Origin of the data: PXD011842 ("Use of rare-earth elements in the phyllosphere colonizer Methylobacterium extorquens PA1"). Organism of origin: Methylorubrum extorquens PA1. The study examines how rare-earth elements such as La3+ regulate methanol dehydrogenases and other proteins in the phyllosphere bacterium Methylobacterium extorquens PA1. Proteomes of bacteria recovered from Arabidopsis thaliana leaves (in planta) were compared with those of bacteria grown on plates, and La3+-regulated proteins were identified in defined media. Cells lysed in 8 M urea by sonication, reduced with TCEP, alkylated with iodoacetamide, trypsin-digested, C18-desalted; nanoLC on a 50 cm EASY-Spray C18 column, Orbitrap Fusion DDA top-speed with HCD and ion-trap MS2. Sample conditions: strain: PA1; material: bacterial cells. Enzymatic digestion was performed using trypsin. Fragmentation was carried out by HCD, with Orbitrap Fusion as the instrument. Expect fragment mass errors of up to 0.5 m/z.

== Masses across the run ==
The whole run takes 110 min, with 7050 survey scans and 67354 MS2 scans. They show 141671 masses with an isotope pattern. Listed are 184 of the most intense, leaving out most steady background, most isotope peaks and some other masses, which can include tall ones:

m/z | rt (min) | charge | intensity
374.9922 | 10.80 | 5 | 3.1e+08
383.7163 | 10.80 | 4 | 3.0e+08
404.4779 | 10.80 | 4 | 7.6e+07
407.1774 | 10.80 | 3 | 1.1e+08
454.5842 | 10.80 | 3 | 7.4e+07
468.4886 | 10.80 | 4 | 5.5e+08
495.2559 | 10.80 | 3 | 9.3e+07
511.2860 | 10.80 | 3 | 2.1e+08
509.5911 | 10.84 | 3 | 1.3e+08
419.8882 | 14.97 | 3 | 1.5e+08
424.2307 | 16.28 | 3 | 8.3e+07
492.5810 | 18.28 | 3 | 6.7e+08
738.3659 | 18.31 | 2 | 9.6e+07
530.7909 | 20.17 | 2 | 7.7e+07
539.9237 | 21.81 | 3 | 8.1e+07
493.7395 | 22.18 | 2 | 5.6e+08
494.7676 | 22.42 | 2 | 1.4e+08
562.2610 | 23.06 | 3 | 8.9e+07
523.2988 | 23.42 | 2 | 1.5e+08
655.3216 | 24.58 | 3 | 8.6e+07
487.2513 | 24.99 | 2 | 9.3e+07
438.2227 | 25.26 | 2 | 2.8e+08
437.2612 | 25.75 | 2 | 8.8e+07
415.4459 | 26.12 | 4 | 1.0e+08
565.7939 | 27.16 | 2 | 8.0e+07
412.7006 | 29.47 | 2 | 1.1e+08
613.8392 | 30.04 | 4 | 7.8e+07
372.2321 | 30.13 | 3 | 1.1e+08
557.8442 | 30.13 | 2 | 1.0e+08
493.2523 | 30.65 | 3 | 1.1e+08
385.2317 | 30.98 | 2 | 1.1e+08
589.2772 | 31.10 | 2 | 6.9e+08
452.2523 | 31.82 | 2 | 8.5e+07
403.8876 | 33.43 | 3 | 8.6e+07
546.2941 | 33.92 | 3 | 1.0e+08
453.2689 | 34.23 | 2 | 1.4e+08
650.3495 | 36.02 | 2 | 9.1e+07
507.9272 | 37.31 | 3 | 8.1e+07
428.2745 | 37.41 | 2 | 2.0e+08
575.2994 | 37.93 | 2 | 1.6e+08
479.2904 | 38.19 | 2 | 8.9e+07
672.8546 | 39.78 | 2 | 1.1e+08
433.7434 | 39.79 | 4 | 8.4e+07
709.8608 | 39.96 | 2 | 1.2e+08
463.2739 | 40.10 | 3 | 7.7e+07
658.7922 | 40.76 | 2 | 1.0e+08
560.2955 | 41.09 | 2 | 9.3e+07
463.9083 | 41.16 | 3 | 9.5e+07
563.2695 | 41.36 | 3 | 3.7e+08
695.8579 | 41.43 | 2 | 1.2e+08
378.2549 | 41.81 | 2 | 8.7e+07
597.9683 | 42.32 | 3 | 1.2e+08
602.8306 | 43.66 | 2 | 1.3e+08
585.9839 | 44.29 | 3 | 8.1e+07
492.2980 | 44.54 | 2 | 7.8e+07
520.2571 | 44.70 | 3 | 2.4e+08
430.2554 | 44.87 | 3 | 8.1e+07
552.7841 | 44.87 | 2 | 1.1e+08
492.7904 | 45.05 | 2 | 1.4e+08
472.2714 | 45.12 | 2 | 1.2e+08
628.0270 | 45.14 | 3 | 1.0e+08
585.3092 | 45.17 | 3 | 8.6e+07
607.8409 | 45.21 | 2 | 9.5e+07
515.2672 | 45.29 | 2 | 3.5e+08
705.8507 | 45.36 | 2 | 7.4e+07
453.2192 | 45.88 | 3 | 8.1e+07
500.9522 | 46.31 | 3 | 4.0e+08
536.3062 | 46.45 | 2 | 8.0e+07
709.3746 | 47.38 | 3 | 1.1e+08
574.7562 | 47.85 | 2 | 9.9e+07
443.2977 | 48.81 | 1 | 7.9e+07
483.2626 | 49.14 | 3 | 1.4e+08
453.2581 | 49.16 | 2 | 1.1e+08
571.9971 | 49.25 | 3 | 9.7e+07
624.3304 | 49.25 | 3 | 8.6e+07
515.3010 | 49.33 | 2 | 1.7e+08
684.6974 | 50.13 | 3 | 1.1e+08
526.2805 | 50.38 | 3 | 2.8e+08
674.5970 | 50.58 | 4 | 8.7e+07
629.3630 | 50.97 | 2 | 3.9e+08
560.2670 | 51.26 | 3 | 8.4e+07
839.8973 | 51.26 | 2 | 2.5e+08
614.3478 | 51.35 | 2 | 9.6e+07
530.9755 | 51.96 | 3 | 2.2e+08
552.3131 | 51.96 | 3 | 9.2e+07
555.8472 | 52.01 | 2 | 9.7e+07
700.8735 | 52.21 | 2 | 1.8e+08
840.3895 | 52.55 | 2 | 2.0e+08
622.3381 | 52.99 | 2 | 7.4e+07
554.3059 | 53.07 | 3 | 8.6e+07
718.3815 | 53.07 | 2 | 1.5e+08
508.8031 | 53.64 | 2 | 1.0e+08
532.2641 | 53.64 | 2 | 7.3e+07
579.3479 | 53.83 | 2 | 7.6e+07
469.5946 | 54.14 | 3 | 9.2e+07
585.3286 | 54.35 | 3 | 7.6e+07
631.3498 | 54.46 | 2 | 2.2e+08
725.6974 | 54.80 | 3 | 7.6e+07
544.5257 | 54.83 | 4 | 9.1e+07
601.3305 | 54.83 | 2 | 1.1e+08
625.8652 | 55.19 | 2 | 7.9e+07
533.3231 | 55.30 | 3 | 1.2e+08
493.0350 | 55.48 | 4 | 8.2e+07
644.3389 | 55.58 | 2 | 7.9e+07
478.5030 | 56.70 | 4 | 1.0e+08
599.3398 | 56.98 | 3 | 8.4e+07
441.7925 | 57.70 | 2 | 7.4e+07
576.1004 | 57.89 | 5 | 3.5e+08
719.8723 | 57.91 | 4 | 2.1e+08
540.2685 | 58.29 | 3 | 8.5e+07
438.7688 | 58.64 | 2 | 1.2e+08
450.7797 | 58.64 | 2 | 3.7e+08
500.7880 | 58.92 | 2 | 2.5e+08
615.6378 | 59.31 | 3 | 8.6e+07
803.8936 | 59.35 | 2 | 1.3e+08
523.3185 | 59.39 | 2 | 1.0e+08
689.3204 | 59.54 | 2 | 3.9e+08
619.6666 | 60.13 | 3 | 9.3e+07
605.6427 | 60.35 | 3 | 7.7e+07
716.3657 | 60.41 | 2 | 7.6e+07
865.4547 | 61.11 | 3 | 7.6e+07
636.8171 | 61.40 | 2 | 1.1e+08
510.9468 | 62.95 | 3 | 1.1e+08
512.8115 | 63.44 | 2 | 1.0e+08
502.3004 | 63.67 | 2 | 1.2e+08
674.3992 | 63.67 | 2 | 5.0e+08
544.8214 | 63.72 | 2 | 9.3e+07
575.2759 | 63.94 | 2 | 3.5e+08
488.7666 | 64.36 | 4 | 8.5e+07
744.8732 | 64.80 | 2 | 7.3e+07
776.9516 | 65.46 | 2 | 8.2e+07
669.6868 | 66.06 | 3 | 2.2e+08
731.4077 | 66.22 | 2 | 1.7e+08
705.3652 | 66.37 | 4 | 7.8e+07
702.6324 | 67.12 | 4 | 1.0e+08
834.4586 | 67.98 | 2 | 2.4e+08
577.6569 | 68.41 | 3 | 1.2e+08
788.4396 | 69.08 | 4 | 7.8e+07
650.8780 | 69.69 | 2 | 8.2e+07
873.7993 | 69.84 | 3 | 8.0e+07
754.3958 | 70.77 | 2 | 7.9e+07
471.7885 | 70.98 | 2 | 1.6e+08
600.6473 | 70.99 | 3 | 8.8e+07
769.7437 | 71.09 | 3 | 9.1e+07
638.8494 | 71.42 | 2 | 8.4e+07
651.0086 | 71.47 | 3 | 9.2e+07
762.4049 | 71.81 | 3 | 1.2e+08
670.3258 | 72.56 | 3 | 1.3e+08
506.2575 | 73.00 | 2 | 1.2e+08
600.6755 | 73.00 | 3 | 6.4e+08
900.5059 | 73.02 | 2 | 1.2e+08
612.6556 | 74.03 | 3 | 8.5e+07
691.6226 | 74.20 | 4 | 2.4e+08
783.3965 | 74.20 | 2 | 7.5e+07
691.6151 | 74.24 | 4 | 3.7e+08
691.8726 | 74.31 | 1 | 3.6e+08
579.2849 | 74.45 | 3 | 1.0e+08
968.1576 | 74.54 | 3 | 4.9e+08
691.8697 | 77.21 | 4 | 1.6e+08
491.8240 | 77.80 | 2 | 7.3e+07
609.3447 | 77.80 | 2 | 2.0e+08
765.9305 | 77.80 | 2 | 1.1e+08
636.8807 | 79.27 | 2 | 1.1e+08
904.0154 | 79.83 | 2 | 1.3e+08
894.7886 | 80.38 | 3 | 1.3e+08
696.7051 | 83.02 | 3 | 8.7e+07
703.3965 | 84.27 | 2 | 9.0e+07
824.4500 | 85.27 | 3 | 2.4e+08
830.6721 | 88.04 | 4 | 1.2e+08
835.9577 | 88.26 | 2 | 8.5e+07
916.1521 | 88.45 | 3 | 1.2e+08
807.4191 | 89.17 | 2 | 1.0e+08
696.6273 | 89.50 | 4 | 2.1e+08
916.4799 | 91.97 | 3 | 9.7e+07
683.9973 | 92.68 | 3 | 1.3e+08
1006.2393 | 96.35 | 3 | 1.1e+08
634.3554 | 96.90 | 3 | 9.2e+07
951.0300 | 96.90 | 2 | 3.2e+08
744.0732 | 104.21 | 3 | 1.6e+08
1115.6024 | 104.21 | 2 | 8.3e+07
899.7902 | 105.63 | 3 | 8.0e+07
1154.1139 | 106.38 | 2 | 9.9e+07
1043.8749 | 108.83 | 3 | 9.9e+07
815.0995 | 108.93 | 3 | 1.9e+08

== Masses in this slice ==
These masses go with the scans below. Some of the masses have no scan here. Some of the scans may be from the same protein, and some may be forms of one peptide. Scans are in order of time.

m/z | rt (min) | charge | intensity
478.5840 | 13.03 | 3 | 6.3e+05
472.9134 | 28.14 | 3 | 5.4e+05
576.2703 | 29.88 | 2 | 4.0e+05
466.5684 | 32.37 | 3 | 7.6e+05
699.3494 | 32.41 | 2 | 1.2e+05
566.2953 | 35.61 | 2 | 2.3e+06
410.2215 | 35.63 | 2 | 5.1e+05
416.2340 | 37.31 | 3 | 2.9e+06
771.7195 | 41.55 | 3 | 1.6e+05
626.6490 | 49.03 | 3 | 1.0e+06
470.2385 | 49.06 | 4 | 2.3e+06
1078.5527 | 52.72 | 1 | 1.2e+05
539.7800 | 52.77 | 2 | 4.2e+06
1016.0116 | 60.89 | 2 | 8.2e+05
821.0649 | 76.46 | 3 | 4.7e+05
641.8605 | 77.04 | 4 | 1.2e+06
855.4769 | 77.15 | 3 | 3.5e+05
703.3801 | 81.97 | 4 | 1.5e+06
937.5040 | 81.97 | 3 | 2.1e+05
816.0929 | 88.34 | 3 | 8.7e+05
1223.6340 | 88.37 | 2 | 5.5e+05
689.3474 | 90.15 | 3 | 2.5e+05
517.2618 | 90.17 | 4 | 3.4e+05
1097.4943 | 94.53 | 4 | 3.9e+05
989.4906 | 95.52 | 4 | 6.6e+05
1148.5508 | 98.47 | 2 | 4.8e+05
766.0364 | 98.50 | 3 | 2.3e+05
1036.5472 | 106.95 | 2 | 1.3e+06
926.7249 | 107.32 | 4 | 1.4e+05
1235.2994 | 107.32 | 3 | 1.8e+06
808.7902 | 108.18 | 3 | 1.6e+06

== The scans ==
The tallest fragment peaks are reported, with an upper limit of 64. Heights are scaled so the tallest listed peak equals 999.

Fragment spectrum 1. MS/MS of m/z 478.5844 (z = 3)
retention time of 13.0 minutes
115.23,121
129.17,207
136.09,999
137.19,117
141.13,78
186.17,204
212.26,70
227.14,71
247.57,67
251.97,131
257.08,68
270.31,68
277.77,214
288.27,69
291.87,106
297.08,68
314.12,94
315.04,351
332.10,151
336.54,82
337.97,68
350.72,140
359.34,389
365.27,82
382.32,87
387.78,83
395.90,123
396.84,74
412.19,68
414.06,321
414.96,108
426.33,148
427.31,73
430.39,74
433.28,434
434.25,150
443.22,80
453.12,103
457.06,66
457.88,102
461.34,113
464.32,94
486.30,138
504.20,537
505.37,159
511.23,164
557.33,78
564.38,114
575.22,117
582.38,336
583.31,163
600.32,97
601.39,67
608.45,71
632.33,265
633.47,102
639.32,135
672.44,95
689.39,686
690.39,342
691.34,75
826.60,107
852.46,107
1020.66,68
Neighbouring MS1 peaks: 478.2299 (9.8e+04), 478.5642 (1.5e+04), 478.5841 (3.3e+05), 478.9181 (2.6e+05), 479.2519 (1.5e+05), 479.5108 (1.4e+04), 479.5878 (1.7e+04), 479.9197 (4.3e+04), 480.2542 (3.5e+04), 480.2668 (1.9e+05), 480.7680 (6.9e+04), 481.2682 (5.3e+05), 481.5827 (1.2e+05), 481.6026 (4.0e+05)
ID: VGKEPAYGGAATQGK (high)
Peak assignments: {"129.17": "a2 or y1-H2O", "136.09": "imm(Y)", "186.17": "y2-H2O", "257.08": "a3", "288.27": "y6^2+", "291.87": "b6^2+", "314.12": "y3-H2O", "332.10": "y3", "414.06": "b4", "414.96": "b4 isotope", "430.39": "b9^2+", "433.28": "y4", "434.25": "y4 isotope", "486.30": "y5-H2O", "504.20": "y5", "505.37": "y5 isotope", "511.23": "b5", "557.33": "y6-H2O", "564.38": "b6-H2O", "575.22": "y6 or y12^2+", "582.38": "b6", "583.31": "b6 isotope", "632.33": "y7", "633.47": "y7 isotope", "639.32": "y13^2+", "689.39": "y8", "690.39": "y8 isotope", "852.46": "y9", "1020.66": "y11"}

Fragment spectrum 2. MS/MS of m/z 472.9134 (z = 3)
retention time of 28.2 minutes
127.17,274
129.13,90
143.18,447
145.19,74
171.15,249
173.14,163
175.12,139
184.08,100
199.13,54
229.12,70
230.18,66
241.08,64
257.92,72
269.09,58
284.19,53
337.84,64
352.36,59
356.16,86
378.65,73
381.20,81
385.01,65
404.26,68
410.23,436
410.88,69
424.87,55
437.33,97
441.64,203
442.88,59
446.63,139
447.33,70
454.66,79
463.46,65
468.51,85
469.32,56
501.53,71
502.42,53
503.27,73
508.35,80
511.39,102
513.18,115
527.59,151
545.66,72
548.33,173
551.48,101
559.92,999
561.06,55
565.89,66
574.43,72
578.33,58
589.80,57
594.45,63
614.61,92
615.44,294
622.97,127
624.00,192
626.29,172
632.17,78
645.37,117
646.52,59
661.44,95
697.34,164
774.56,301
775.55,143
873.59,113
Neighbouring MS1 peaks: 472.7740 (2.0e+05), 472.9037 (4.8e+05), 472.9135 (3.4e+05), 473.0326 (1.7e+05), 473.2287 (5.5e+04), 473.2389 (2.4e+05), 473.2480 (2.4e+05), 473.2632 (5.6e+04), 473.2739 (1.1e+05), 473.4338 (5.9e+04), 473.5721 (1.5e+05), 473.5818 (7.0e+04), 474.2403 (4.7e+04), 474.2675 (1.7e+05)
ID: AVQPEMTSIRER (fairly high)
Peak assignments: {"143.18": "a2", "171.15": "b2", "175.12": "y1", "381.20": "y6^2+", "446.63": "y7^2+", "511.39": "y8^2+", "548.33": "b10-H2O^2+", "559.92": "y9^2+", "624.00": "y10^2+"}

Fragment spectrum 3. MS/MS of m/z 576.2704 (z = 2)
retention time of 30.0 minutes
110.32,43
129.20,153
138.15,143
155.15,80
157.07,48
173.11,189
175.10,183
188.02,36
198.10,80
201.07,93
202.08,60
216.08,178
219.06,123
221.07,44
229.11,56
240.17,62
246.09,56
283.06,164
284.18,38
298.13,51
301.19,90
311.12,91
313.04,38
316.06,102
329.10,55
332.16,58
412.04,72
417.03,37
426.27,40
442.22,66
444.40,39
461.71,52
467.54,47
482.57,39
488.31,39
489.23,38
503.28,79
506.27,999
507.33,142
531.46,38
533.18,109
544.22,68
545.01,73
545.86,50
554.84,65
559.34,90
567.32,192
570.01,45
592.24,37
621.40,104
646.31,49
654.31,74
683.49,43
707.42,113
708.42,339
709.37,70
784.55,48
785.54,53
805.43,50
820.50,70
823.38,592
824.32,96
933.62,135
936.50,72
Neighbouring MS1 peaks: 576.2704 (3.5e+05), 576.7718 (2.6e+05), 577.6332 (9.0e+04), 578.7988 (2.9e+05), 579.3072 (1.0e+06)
ID: AGSLDSDPYAR (high)
Peak assignments: {"129.20": "b2", "157.07": "y1-H2O", "175.10": "y1", "188.02": "a3", "198.10": "b3-H2O", "216.08": "b3", "229.11": "y2-NH3", "246.09": "y2", "301.19": "a4", "311.12": "b4-H2O or y5^2+", "329.10": "b4", "426.27": "b5-H2O", "488.31": "y4-H2O", "506.27": "y4", "507.33": "y4 isotope", "567.32": "prec-H2O^2+", "621.40": "y5", "646.31": "b7", "708.42": "y6", "709.37": "y6 isotope", "805.43": "y7-H2O", "823.38": "y7", "824.32": "y7 isotope", "936.50": "y8"}

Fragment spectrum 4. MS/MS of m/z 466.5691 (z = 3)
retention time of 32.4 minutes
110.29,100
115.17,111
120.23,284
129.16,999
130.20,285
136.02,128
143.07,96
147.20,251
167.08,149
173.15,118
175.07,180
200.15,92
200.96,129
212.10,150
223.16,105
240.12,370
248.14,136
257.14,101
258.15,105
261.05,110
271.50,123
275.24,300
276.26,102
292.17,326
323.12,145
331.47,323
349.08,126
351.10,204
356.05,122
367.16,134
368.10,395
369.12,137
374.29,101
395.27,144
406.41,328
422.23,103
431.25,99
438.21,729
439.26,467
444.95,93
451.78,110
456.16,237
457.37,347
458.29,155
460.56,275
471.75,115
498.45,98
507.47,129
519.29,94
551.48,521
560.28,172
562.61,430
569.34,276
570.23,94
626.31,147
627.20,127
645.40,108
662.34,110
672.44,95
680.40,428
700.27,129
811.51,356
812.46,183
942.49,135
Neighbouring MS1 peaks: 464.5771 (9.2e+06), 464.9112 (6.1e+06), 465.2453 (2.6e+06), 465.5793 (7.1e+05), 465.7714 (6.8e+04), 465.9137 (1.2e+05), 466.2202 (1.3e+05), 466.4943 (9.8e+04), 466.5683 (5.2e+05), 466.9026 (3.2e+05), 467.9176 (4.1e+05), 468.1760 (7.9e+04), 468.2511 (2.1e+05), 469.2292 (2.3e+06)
ID: QQQAMMELYKK (high)
Peak assignments: {"129.16": "y1-H2O or b2^2+", "136.02": "imm(Y)", "147.20": "y1", "240.12": "b2-NH3", "257.14": "b2", "275.24": "y2", "367.16": "b3-H2O", "406.41": "y6^2+", "438.21": "y3", "456.16": "b4", "471.75": "y7^2+ or b8-H2O^2+", "507.47": "y8^2+", "551.48": "y4", "562.61": "b9^2+", "626.31": "b10^2+ or y10-H2O^2+", "680.40": "y5", "811.51": "y6", "812.46": "y6 isotope", "942.49": "y7"}

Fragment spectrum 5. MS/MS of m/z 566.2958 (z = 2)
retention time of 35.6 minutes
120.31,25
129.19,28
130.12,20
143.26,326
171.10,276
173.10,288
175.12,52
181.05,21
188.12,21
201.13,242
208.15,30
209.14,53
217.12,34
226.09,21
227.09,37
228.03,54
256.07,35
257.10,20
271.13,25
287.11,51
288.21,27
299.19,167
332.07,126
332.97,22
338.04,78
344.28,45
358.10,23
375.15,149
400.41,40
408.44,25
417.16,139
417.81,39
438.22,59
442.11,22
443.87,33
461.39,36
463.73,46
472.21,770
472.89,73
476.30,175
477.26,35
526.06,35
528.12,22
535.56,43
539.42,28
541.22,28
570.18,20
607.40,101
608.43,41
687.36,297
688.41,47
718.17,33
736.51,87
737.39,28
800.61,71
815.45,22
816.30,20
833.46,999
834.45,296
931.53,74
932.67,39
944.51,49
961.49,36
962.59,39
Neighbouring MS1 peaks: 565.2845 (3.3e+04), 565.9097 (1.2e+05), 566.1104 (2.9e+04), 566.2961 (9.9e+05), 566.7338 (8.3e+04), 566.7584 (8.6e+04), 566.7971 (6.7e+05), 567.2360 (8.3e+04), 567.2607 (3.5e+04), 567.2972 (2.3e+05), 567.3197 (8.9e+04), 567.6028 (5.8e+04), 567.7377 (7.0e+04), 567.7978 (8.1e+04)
Compared with scan 2, the neutral mass is about 285.14 Da lighter. Recurring here: that scan's b2 and y1. Shifted by that mass, divided by the ion's charge: that scan's y9^2+ to 417.16 (y7^2+ here).
ID: AVQPEMTSIR (high)
Peak assignments: {"143.26": "a2", "171.10": "b2", "175.12": "y1", "288.21": "y2", "299.19": "b3", "375.15": "y3", "417.16": "y7^2+", "472.21": "y8-H2O^2+", "476.30": "y4", "477.26": "y4 isotope", "607.40": "y5", "608.43": "y5 isotope", "736.51": "y6", "737.39": "y6 isotope", "815.45": "y7-H2O", "833.46": "y7", "834.45": "y7 isotope", "944.51": "y8-NH3", "961.49": "y8"}

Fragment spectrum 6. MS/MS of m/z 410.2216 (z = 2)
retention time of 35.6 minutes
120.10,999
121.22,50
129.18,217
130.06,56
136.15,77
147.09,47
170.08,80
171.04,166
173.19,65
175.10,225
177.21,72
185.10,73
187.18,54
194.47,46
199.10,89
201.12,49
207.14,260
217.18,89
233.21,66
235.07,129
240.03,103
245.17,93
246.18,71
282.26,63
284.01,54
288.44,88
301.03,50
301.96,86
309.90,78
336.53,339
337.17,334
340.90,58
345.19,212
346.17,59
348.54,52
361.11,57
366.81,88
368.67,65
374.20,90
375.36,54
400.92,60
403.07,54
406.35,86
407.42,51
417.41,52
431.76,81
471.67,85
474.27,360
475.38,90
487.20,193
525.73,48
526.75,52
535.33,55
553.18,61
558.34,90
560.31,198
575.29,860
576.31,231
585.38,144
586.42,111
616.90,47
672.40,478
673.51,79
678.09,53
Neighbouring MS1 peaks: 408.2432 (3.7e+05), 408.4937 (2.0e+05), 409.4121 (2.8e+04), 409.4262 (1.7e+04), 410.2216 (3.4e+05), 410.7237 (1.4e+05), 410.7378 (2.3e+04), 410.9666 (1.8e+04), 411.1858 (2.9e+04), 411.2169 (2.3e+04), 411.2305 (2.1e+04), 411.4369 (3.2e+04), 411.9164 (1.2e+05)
ID: FPTEGLR (high)
Peak assignments: {"175.10": "y1", "217.18": "a2", "245.17": "b2", "336.53": "y6^2+", "345.19": "y3", "474.27": "y4", "475.38": "y4 isotope", "575.29": "y5", "576.31": "y5 isotope", "672.40": "y6", "673.51": "y6 isotope"}

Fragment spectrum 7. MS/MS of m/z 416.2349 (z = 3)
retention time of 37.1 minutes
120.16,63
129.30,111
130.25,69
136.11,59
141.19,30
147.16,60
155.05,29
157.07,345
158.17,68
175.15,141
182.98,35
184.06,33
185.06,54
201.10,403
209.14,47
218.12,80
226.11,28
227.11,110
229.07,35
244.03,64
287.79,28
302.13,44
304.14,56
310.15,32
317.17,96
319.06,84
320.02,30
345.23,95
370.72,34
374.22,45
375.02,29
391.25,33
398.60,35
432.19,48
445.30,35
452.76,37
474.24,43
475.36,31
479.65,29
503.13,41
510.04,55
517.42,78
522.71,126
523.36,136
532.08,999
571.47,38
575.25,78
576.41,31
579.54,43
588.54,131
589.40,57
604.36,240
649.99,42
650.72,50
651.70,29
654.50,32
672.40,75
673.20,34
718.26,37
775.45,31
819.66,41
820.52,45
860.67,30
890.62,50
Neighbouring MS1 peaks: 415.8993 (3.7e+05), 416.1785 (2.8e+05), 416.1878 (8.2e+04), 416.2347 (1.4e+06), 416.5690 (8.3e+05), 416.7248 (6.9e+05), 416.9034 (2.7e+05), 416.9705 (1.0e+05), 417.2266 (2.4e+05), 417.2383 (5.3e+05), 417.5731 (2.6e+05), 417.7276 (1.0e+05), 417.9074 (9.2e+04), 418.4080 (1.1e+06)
Relative to scan 6, the neutral mass is about 427.25 Da heavier. The peaks in common include that scan's y1, y3 and y4.
ID: AISRFPTEGLR (high)
Peak assignments: {"120.16": "imm(F)", "157.07": "y1-H2O or a2", "175.15": "y1", "185.06": "b2", "345.23": "y3", "474.24": "y4", "522.71": "y9-H2O^2+", "532.08": "y9^2+", "588.54": "y10^2+"}

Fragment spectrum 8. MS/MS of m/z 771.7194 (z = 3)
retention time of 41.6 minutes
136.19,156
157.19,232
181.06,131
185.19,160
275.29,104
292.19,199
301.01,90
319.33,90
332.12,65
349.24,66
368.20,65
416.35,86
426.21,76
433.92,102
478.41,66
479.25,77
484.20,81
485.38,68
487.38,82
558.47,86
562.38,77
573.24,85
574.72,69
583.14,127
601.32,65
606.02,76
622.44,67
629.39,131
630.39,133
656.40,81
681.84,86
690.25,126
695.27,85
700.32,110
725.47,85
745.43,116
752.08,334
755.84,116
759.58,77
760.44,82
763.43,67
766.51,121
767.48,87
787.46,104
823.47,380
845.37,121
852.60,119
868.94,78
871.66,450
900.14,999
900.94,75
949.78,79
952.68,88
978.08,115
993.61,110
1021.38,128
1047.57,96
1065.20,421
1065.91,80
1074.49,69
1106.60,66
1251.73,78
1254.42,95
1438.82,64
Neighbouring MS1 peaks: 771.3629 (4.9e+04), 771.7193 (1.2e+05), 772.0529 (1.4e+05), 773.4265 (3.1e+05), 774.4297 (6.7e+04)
ID: ALSSGVGPAAGTSLREDAGAEPSGR (high)
Peak assignments: {"157.19": "a2 or y1-H2O", "185.19": "b2", "319.33": "y3", "416.35": "y4 or b5", "487.38": "a6", "629.39": "y12^2+", "656.40": "y7-NH3", "752.08": "y15^2+", "787.46": "y16^2+", "871.66": "y18^2+", "900.14": "y19^2+", "978.08": "y21^2+", "1021.38": "y22^2+", "1065.20": "y23^2+"}

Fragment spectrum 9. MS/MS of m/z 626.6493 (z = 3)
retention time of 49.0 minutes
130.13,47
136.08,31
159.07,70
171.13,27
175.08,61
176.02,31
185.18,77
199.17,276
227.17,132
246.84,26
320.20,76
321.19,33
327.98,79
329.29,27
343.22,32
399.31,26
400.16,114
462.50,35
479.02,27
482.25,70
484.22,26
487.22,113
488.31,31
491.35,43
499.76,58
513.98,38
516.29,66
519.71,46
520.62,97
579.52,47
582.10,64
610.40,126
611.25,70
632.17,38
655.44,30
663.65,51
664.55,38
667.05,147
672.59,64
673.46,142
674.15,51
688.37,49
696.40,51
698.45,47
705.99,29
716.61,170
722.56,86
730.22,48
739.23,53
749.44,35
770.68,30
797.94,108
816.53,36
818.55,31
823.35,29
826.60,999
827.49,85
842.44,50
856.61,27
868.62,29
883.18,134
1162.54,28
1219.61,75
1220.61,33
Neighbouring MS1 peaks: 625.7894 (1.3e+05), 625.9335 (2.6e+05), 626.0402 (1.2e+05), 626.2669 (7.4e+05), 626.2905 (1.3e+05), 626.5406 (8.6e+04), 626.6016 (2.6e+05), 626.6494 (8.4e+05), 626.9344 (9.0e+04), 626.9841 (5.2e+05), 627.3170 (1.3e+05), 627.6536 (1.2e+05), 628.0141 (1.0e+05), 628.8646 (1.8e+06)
ID: ILGYVLGC(+57.02)GEKGDGFHR (high)
Peak assignments: {"136.08": "imm(Y)", "175.08": "y1", "199.17": "a2", "227.17": "b2", "516.29": "y4", "610.40": "y11^2+", "667.05": "y12^2+", "688.37": "y6", "698.45": "b7-H2O", "716.61": "y13^2+ or b7", "797.94": "y14^2+", "816.53": "y7", "826.60": "y15^2+", "883.18": "y16^2+", "1162.54": "y10", "1219.61": "y11", "1220.61": "y11 isotope"}

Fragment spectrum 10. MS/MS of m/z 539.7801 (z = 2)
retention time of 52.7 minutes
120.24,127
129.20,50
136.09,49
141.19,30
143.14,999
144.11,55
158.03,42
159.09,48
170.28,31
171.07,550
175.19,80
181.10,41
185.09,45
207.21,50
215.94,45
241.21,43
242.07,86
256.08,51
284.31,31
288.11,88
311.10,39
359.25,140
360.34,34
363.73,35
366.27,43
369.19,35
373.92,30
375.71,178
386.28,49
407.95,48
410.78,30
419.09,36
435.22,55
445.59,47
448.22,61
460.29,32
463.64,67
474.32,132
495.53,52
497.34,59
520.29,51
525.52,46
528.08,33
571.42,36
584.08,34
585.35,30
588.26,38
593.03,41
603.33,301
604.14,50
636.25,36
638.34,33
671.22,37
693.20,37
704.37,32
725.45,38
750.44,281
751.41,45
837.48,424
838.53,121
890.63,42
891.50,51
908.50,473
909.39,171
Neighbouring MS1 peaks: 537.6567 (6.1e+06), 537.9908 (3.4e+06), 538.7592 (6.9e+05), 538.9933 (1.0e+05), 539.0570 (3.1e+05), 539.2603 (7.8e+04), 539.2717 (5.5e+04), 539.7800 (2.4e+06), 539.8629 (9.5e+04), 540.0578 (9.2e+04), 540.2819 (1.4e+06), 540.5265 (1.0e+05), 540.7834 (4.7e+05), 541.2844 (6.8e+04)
ID: AVASFEDALR (high)
Peak assignments: {"120.24": "imm(F)", "143.14": "a2", "171.07": "b2", "175.19": "y1", "242.07": "b3", "288.11": "y2", "359.25": "y3", "360.34": "y3 isotope", "375.71": "y6^2+", "474.32": "y4", "585.35": "y5-H2O", "603.33": "y5", "604.14": "y5 isotope", "750.44": "y6", "751.41": "y6 isotope", "837.48": "y7", "838.53": "y7 isotope", "891.50": "y8-NH3", "908.50": "y8", "909.39": "y8 isotope"}

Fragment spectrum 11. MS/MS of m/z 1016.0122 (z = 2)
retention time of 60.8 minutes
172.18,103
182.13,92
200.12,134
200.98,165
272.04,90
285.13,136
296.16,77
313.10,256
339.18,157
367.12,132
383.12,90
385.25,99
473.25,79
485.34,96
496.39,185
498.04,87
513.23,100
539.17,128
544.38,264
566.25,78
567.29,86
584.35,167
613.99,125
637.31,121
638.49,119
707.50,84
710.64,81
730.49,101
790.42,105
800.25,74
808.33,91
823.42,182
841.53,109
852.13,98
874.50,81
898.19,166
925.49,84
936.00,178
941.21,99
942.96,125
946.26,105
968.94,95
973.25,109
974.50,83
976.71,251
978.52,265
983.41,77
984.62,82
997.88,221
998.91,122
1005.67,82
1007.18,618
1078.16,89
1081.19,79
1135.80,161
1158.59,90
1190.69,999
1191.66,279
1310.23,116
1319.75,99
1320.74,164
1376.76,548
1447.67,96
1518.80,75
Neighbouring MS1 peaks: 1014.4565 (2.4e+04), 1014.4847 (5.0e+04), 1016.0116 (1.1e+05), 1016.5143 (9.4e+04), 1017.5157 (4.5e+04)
ID: QALAEAAGEPDAVTYAGLQR (high)
Peak assignments: {"172.18": "a2", "182.13": "b2-H2O", "200.12": "b2", "285.13": "y2-H2O or a3", "296.16": "b3-NH3", "313.10": "b3", "473.25": "y4", "485.34": "a5", "496.39": "b5-NH3", "513.23": "b5", "544.38": "y5", "566.25": "b6-H2O", "567.29": "b6-NH3", "584.35": "b6", "637.31": "b7-H2O", "707.50": "y6", "790.42": "y7-H2O", "808.33": "y7", "823.42": "b9-H2O", "841.53": "b9", "978.52": "y9", "1007.18": "prec-H2O^2+", "1190.69": "y11", "1191.66": "y11 isotope", "1319.75": "y12", "1376.76": "y13", "1447.67": "y14", "1518.80": "y15"}

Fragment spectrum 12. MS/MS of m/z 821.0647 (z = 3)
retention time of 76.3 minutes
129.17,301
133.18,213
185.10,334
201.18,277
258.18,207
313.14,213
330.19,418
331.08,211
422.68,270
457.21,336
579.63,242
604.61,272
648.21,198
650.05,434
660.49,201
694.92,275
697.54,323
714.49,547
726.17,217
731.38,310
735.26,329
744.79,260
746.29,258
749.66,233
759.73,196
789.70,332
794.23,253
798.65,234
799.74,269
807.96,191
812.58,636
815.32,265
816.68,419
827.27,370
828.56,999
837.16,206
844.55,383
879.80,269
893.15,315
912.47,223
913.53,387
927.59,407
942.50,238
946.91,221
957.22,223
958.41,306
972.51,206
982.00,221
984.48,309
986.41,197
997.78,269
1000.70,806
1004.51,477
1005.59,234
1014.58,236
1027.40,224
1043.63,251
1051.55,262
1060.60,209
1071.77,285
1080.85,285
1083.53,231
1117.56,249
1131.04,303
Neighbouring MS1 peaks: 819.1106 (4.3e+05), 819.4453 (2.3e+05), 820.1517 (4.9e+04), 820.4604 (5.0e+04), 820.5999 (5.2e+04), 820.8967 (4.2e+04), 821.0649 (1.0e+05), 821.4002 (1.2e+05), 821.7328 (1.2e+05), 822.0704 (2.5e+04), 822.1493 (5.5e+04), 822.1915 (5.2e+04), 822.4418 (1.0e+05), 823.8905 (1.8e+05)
ID: RGEMDAALC(+57.02)IGTDGSVNPESLIR (high)
Peak assignments: {"129.17": "a1", "201.18": "y3^2+", "422.68": "b8^2+", "457.21": "b4-NH3", "660.49": "b6", "714.49": "y6", "731.38": "b7", "815.32": "prec-H2O^3+", "828.56": "y7", "844.55": "b8", "927.59": "y8", "1004.51": "b9", "1005.59": "b9 isotope", "1014.58": "y9", "1071.77": "y10", "1117.56": "b10"}

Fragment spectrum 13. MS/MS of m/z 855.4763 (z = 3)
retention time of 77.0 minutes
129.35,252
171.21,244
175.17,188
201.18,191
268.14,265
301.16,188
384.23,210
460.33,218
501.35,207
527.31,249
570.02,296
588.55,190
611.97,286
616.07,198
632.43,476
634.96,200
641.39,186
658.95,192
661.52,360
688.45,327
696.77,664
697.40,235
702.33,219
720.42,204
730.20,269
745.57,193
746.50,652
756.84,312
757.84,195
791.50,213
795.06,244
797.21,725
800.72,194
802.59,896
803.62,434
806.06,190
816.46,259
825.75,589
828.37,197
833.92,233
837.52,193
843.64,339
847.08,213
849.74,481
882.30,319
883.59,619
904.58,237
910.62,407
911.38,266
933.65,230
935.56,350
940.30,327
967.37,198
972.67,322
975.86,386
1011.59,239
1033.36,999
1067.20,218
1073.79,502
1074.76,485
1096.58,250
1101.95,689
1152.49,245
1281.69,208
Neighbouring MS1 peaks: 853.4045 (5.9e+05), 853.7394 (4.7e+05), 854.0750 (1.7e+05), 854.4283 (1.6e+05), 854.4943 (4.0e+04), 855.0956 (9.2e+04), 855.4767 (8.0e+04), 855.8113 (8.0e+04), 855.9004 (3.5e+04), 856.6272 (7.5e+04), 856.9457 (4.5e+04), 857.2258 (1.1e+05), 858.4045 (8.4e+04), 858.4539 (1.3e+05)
ID: SSSTHDALGRPLVAVTGLGIVTSLGR (high)
Peak assignments: {"175.17": "y1 or b2", "588.55": "b18^3+", "611.97": "b12^2+", "632.43": "y6", "661.52": "b13^2+", "696.77": "b14^2+", "745.57": "y7", "746.50": "b15^2+", "797.21": "b16^2+", "802.59": "y8", "803.62": "y8 isotope", "816.46": "b17-H2O^2+", "825.75": "b17^2+", "828.37": "a9", "849.74": "prec-H2O^3+", "882.30": "b18^2+", "883.59": "y18^2+", "910.62": "b19^2+", "940.30": "y19^2+", "972.67": "y10", "975.86": "y20^2+", "1033.36": "y21^2+", "1067.20": "b22^2+", "1073.79": "y11", "1101.95": "y22^2+", "1152.49": "y23^2+"}

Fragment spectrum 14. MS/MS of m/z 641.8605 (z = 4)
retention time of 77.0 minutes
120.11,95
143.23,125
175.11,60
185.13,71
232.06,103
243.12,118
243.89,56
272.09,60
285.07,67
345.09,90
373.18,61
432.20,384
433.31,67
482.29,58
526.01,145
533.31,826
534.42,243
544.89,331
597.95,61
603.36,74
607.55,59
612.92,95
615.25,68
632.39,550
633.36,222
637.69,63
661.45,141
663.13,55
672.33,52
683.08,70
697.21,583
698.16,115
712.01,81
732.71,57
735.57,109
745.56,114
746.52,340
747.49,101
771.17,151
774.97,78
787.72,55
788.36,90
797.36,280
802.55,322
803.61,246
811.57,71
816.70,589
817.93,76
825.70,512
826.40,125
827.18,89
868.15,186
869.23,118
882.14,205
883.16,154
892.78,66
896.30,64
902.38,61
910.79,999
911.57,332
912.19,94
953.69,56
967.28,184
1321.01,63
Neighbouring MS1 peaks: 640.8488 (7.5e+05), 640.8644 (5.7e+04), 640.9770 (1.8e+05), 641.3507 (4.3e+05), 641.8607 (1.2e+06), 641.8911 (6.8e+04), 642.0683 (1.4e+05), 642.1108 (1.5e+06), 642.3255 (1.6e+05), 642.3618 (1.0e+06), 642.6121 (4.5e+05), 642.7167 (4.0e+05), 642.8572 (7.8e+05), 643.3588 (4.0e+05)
Same neutral mass as scan 13, in a different charge state and at about the same time. Recurring here: that scan's b14^2+, b15^2+, b17^2+, b18^2+, b19^2+, y6, y7 and y8.
ID: SSSTHDALGRPLVAVTGLGIVTSLGR (high)
Peak assignments: {"232.06": "y2", "345.09": "y3 or b4-H2O", "373.18": "y7^2+", "432.20": "y4", "433.31": "y4 isotope", "482.29": "b5-H2O", "533.31": "y5", "534.42": "y5 isotope", "607.55": "b19^3+", "615.25": "b6", "632.39": "y6", "633.36": "y6 isotope", "637.69": "prec-H2O^4+", "661.45": "b13^2+", "663.13": "y14-H2O^2+", "697.21": "b14^2+", "712.01": "b22^3+", "745.56": "y7", "746.52": "b15^2+", "788.36": "b16-H2O^2+ or b16-NH3^2+", "802.55": "y8", "816.70": "b17-H2O^2+", "825.70": "b17^2+", "882.14": "b18^2+", "910.79": "b19^2+", "967.28": "b20^2+"}

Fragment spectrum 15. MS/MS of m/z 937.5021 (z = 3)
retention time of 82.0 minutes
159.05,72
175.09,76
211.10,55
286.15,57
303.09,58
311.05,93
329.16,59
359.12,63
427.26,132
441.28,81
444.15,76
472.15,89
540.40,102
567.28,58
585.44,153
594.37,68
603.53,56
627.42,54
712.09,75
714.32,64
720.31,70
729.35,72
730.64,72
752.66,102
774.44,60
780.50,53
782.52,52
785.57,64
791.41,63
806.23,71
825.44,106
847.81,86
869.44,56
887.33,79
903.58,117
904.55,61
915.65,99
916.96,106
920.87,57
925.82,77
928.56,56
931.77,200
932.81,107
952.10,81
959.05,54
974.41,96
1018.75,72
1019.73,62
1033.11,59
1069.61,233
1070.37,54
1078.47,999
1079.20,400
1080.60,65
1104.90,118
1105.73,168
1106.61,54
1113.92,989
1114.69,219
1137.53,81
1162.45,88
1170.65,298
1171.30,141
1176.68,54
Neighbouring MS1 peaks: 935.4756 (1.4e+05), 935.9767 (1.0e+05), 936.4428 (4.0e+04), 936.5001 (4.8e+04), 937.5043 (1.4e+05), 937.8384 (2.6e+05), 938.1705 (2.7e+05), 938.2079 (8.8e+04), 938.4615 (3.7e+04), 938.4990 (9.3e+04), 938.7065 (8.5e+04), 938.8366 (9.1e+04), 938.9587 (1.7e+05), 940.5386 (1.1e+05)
ID: ADGDLLAPGRPLTLTWDNGQGLVFKR (fairly high)
Peak assignments: {"175.09": "y1", "359.12": "b4", "472.15": "b5", "585.44": "b6", "847.81": "y7", "931.77": "prec-H2O^3+", "1018.75": "y9", "1078.47": "y19^2+", "1104.90": "y20-H2O^2+", "1113.92": "y20^2+", "1170.65": "y21^2+", "1176.68": "b12"}

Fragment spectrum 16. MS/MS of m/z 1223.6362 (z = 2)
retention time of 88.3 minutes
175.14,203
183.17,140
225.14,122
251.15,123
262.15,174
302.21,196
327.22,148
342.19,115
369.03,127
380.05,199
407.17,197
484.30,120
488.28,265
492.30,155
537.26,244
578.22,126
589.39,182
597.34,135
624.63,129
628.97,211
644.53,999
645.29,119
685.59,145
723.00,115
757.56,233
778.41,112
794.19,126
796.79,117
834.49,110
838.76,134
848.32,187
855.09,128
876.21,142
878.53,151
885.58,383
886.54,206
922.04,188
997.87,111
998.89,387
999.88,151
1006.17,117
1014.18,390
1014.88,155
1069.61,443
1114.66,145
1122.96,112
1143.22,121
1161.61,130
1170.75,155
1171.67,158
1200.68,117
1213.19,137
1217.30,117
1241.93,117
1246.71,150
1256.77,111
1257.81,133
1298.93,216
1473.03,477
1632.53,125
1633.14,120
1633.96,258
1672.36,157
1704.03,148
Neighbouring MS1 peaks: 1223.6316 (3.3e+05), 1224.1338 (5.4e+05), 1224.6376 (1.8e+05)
ID: GSPISLSTAC(+57.02)SSGATAIQLGVEAIR (high)
Peak assignments: {"175.14": "y1", "327.22": "a4", "488.28": "y4", "537.26": "b6-H2O", "644.53": "y6", "757.56": "y7", "885.58": "y8", "886.54": "y8 isotope", "998.89": "y9", "999.88": "y9 isotope", "1069.61": "y10", "1170.75": "y11", "1241.93": "y12", "1298.93": "y13", "1473.03": "y15", "1633.14": "y16", "1704.03": "y17"}

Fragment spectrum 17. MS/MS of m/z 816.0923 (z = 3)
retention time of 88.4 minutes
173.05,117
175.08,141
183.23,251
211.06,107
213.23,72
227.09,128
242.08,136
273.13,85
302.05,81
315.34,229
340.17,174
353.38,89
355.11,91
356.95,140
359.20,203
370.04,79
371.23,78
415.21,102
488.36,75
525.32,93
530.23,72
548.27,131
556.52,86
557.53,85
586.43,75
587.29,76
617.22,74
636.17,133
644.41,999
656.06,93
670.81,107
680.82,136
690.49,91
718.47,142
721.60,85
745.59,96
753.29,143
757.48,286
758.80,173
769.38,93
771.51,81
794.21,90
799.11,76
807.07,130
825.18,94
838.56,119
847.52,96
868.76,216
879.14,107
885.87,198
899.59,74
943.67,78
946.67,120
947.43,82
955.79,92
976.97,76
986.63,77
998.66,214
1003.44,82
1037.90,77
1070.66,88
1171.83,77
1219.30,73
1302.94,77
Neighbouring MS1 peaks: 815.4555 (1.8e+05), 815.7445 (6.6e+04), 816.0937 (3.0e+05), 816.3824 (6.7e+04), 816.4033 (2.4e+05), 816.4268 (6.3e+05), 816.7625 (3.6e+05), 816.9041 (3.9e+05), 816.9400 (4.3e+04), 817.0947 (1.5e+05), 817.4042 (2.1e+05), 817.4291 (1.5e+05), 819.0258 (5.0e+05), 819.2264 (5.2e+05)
Same neutral mass as scan 16, in a different charge state and at about the same time. The peaks in common include that scan's y1, y4, y6, y7 and y9.
ID: GSPISLSTAC(+57.02)SSGATAIQLGVEAIR (high)
Peak assignments: {"175.08": "y1", "242.08": "b3", "355.11": "b4", "359.20": "y3", "488.36": "y4", "587.29": "y5", "644.41": "y6", "757.48": "y7", "946.67": "y19^2+", "998.66": "y9", "1003.44": "y20^2+"}

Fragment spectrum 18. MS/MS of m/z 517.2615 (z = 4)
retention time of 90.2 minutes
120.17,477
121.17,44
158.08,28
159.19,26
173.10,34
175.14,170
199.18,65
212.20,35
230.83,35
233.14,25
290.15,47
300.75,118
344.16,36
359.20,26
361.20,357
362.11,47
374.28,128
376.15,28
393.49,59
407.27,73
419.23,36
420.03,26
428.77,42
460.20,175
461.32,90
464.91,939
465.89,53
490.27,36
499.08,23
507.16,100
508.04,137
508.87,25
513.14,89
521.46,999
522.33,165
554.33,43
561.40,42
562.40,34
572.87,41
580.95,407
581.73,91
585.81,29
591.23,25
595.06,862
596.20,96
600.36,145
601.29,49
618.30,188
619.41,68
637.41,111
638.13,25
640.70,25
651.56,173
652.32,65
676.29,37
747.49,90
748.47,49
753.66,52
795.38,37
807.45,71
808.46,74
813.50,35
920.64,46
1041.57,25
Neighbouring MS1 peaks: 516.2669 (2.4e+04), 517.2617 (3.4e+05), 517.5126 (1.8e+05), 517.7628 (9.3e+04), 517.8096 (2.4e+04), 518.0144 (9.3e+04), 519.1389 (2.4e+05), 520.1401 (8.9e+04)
ID: RFDAWHDLFIFGTVADR (high)
Peak assignments: {"120.17": "imm(F)", "158.08": "y1-NH3", "175.14": "y1", "290.15": "y2", "344.16": "y3-NH3", "361.20": "y3", "362.11": "y3 isotope", "419.23": "b3", "460.20": "y4", "464.91": "b7^2+", "490.27": "b4", "521.46": "b8^2+", "595.06": "b9^2+", "600.36": "y6-H2O", "618.30": "y6", "619.41": "y6 isotope", "637.41": "y16^3+", "651.56": "b10^2+", "676.29": "b5", "747.49": "y7-H2O", "748.47": "y7-H2O isotope", "813.50": "b6", "1041.57": "b8"}

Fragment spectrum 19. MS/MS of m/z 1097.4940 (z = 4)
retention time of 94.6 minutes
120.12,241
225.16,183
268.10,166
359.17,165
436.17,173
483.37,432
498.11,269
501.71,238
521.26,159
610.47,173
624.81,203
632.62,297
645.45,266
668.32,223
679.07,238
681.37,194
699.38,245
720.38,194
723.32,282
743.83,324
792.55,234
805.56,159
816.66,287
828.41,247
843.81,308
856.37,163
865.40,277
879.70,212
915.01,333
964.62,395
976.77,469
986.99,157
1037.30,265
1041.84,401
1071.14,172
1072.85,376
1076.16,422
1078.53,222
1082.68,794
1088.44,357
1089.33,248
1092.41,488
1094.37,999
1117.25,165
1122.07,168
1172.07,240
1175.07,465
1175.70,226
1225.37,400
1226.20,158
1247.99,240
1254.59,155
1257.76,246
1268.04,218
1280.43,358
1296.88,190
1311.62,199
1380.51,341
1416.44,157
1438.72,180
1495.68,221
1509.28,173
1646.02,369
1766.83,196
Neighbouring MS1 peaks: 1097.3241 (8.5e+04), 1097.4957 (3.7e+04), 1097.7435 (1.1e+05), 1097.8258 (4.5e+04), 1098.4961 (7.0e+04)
ID: unassigned

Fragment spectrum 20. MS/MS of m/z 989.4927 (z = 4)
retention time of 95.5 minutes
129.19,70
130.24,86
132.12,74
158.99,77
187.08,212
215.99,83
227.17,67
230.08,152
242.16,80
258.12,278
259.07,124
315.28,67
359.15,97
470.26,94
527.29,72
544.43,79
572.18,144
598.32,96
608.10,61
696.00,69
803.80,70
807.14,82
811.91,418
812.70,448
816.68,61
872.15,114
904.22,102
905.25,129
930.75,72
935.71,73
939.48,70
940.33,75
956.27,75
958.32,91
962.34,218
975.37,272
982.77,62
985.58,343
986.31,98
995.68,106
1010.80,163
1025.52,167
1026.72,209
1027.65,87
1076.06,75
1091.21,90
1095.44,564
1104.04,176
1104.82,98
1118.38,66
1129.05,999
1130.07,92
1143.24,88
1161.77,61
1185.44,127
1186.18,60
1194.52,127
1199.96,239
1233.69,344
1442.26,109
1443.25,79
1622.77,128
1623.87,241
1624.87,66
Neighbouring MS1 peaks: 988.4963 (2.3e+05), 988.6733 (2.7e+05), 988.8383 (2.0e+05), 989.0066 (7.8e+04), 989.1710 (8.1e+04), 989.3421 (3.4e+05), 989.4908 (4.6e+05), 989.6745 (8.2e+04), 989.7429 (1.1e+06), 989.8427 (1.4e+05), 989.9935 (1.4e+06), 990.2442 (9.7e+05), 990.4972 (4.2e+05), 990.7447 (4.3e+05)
ID: AWTNVTGGWVGITDKYWAAAAIPEQDKPFTGAFTER (fairly high)
Peak assignments: {"158.99": "imm(W)", "230.08": "a2", "258.12": "b2", "359.15": "b3", "572.18": "b5", "811.91": "y14^2+", "904.22": "y16^2+", "905.25": "y24^3+", "939.48": "y17^2+", "975.37": "y18^2+", "1010.80": "y19^2+", "1025.52": "y9", "1076.06": "y29^3+", "1104.04": "y20^2+", "1129.05": "y31^3+", "1161.77": "y32^3+", "1185.44": "y21^2+", "1199.96": "y33^3+", "1233.69": "y34^3+", "1442.26": "y26^2+", "1622.77": "y14"}

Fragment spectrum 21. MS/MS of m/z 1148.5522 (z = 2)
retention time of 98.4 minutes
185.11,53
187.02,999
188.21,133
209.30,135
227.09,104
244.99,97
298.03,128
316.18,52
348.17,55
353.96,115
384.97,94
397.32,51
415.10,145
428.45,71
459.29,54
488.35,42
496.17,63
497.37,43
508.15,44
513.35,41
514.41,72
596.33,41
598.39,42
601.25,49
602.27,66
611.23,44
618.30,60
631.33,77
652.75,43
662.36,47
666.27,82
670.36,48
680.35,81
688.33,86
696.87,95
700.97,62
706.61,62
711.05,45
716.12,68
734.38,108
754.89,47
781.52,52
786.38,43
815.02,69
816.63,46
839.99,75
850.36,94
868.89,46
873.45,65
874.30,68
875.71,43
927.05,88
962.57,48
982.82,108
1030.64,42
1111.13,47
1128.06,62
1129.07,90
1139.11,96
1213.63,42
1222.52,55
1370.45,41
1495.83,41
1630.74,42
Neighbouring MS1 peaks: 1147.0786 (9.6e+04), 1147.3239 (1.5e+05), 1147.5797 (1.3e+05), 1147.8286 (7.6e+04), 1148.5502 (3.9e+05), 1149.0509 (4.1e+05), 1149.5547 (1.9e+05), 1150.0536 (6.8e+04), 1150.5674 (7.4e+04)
ID: ILSNSFGFGGQNTC(+57.02)LVLGDEPA (fairly high)
Peak assignments: {"187.02": "y2", "209.30": "b2-H2O", "227.09": "b2", "298.03": "y3-H2O", "316.18": "y3", "488.35": "y5", "601.25": "y6", "662.36": "b6", "962.57": "b10-H2O", "1222.52": "b12"}

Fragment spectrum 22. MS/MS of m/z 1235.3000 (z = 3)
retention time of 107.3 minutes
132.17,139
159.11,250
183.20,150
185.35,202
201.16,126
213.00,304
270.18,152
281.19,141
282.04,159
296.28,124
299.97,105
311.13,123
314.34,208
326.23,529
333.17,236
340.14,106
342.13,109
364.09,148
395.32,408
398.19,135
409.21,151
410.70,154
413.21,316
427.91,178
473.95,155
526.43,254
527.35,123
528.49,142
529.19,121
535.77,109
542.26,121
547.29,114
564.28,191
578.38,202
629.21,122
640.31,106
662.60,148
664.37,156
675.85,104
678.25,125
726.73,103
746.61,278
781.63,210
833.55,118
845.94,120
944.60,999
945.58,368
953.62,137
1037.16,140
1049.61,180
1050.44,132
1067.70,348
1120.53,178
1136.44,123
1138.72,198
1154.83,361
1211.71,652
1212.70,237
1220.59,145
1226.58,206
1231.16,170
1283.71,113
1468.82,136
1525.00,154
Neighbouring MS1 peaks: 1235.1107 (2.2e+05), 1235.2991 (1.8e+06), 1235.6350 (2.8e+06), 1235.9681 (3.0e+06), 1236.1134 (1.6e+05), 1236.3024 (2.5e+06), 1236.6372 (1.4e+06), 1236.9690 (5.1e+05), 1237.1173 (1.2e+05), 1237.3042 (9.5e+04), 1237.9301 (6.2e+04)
ID: IVLLSPTGTANPYYAEFGWVGANAGPLPNADTLWK (fairly high)
Peak assignments: {"159.11": "imm(W)", "185.35": "a2", "213.00": "b2", "326.23": "b3", "333.17": "y2", "526.43": "b5", "547.29": "y4", "662.60": "y5", "781.63": "b8", "944.60": "y8", "945.58": "y8 isotope", "953.62": "b10", "1049.61": "b11-H2O", "1050.44": "b11-H2O isotope", "1067.70": "b11", "1154.83": "y10 or b22^2+", "1211.71": "y11", "1212.70": "y11 isotope", "1525.00": "y15"}

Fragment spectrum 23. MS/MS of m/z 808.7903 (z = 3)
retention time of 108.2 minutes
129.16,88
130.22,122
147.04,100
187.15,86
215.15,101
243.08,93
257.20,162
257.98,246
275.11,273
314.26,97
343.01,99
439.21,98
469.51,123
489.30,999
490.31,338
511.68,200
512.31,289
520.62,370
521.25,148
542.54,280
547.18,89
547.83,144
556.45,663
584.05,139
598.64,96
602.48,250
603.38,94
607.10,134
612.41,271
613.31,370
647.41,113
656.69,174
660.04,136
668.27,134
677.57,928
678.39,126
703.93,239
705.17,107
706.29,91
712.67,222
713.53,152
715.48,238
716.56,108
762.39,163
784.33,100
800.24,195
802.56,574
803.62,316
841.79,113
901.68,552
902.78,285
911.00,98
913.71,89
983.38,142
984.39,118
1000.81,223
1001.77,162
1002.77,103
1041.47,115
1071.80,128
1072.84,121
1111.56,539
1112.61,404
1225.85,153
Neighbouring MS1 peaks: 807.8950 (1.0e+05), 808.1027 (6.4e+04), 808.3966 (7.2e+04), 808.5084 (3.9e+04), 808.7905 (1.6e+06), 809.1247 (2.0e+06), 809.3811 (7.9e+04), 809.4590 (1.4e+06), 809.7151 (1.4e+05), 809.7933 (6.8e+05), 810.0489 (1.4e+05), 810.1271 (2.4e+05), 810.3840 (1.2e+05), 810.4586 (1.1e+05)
ID: SMIGHTLTAAGAIEAVVSLLTIQK (high)
Peak assignments: {"129.16": "y1-H2O", "147.04": "y1", "257.20": "y2-H2O", "275.11": "y2", "314.26": "b6^2+ or b3-H2O", "489.30": "y4", "490.31": "y4 isotope", "520.62": "b11^2+", "556.45": "b12^2+", "602.48": "y5", "603.38": "y5 isotope", "613.31": "b13^2+", "677.57": "b14^2+", "703.93": "b15-H2O^2+", "715.48": "y6", "716.56": "y6 isotope", "762.39": "b16^2+", "802.56": "y7", "803.62": "y7 isotope", "901.68": "y8", "902.78": "y8 isotope", "983.38": "b10", "1000.81": "y9", "1001.77": "y9 isotope", "1071.80": "y10", "1111.56": "b12", "1112.61": "b12 isotope"}

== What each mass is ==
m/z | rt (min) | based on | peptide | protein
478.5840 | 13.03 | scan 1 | VGKEPAYGGAATQGK | yidC
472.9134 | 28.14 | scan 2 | AVQPEMTSIRER | yidC
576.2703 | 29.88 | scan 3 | AGSLDSDPYAR | DUF1214 domain-containing protein (A0A2N9AX17)
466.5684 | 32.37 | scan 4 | QQQAMMELYKK | yidC
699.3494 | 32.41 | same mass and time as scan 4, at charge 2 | QQQAMMELYKK | yidC
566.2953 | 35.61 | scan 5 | AVQPEMTSIR | yidC
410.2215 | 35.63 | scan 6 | FPTEGLR | Putative 3-oxoacyl-[acyl-carrier-protein] synthase (FabF-like) (A0A2N9AJ28)
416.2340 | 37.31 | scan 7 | AISRFPTEGLR | Putative 3-oxoacyl-[acyl-carrier-protein] synthase (FabF-like) (A0A2N9AJ28)
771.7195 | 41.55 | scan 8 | ALSSGVGPAAGTSLREDAGAEPSGR | DUF1214 domain-containing protein (A0A2N9AX17)
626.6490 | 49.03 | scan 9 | ILGYVLGC(+57.02)GEKGDGFHR | Putative 3-oxoacyl-[acyl-carrier-protein] synthase (FabF-like) (A0A2N9AJ28)
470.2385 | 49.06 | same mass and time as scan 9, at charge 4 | ILGYVLGC(+57.02)GEKGDGFHR | Putative 3-oxoacyl-[acyl-carrier-protein] synthase (FabF-like) (A0A2N9AJ28)
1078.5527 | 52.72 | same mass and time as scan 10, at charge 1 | AVASFEDALR | Glutathione S-transferase (A0A1S1P5N8)
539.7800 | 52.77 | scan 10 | AVASFEDALR | Glutathione S-transferase (A0A1S1P5N8)
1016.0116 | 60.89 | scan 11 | QALAEAAGEPDAVTYAGLQR | Putative 3-oxoacyl-[acyl-carrier-protein] synthase (FabF-like) (A0A2N9AJ28)
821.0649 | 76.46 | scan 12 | RGEMDAALC(+57.02)IGTDGSVNPESLIR | Putative 3-oxoacyl-[acyl-carrier-protein] synthase (FabF-like) (A0A2N9AJ28)
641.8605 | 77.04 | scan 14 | SSSTHDALGRPLVAVTGLGIVTSLGR | Putative 3-oxoacyl-[acyl-carrier-protein] synthase (FabF-like) (A0A2N9AJ28)
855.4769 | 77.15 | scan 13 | SSSTHDALGRPLVAVTGLGIVTSLGR | Putative 3-oxoacyl-[acyl-carrier-protein] synthase (FabF-like) (A0A2N9AJ28)
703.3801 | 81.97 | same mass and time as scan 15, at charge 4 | ADGDLLAPGRPLTLTWDNGQGLVFKR | yidC
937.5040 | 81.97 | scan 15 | ADGDLLAPGRPLTLTWDNGQGLVFKR | yidC
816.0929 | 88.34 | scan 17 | GSPISLSTAC(+57.02)SSGATAIQLGVEAIR | Putative 3-oxoacyl-[acyl-carrier-protein] synthase (FabF-like) (A0A2N9AJ28)
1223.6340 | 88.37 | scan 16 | GSPISLSTAC(+57.02)SSGATAIQLGVEAIR | Putative 3-oxoacyl-[acyl-carrier-protein] synthase (FabF-like) (A0A2N9AJ28)
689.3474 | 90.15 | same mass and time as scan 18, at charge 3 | RFDAWHDLFIFGTVADR | Putative 3-oxoacyl-[acyl-carrier-protein] synthase (FabF-like) (A0A2N9AJ28)
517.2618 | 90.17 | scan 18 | RFDAWHDLFIFGTVADR | Putative 3-oxoacyl-[acyl-carrier-protein] synthase (FabF-like) (A0A2N9AJ28)
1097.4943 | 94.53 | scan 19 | unlabelled | -
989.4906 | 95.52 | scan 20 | AWTNVTGGWVGITDKYWAAAAIPEQDKPFTGAFTER | yidC
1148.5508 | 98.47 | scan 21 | ILSNSFGFGGQNTC(+57.02)LVLGDEPA | Putative 3-oxoacyl-[acyl-carrier-protein] synthase (FabF-like) (A0A2N9AJ28)
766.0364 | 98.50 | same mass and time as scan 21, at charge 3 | ILSNSFGFGGQNTC(+57.02)LVLGDEPA | Putative 3-oxoacyl-[acyl-carrier-protein] synthase (FabF-like) (A0A2N9AJ28)
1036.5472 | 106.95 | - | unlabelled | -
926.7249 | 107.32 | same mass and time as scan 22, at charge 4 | IVLLSPTGTANPYYAEFGWVGANAGPLPNADTLWK | yidC
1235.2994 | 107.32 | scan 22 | IVLLSPTGTANPYYAEFGWVGANAGPLPNADTLWK | yidC
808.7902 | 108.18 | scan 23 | SMIGHTLTAAGAIEAVVSLLTIQK | Putative 3-oxoacyl-[acyl-carrier-protein] synthase (FabF-like) (A0A2N9AJ28)

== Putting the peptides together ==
- Scans 1, 2, 4, 5, 15, 20 and 22: 7 peptides of Membrane protein insertase YidC (yidC, A9W590, Methylorubrum extorquens). These scans cover residues 130-190, 257-307, 421-432 and 440-450 of its 616 residues.
- Scans 3 and 8: 2 peptides of DUF1214 domain-containing protein (TK0001_5277, A0A2N9AX17, Methylorubrum extorquens). These scans cover residues 2-26 and 95-105 of its 243 residues.
- Scans 6, 7, 9, 11, 12, 13, 14, 16, 17, 18, 21 and 23: 10 peptides of Putative 3-oxoacyl-[acyl-carrier-protein] synthase (FabF-like) (TK0001_0764, A0A2N9AJ28, Methylorubrum extorquens). These scans cover residues 6-31, 49-59, 120-139, 145-161, 170-217, 269-285, 352-375 and 407-428 of its 428 residues.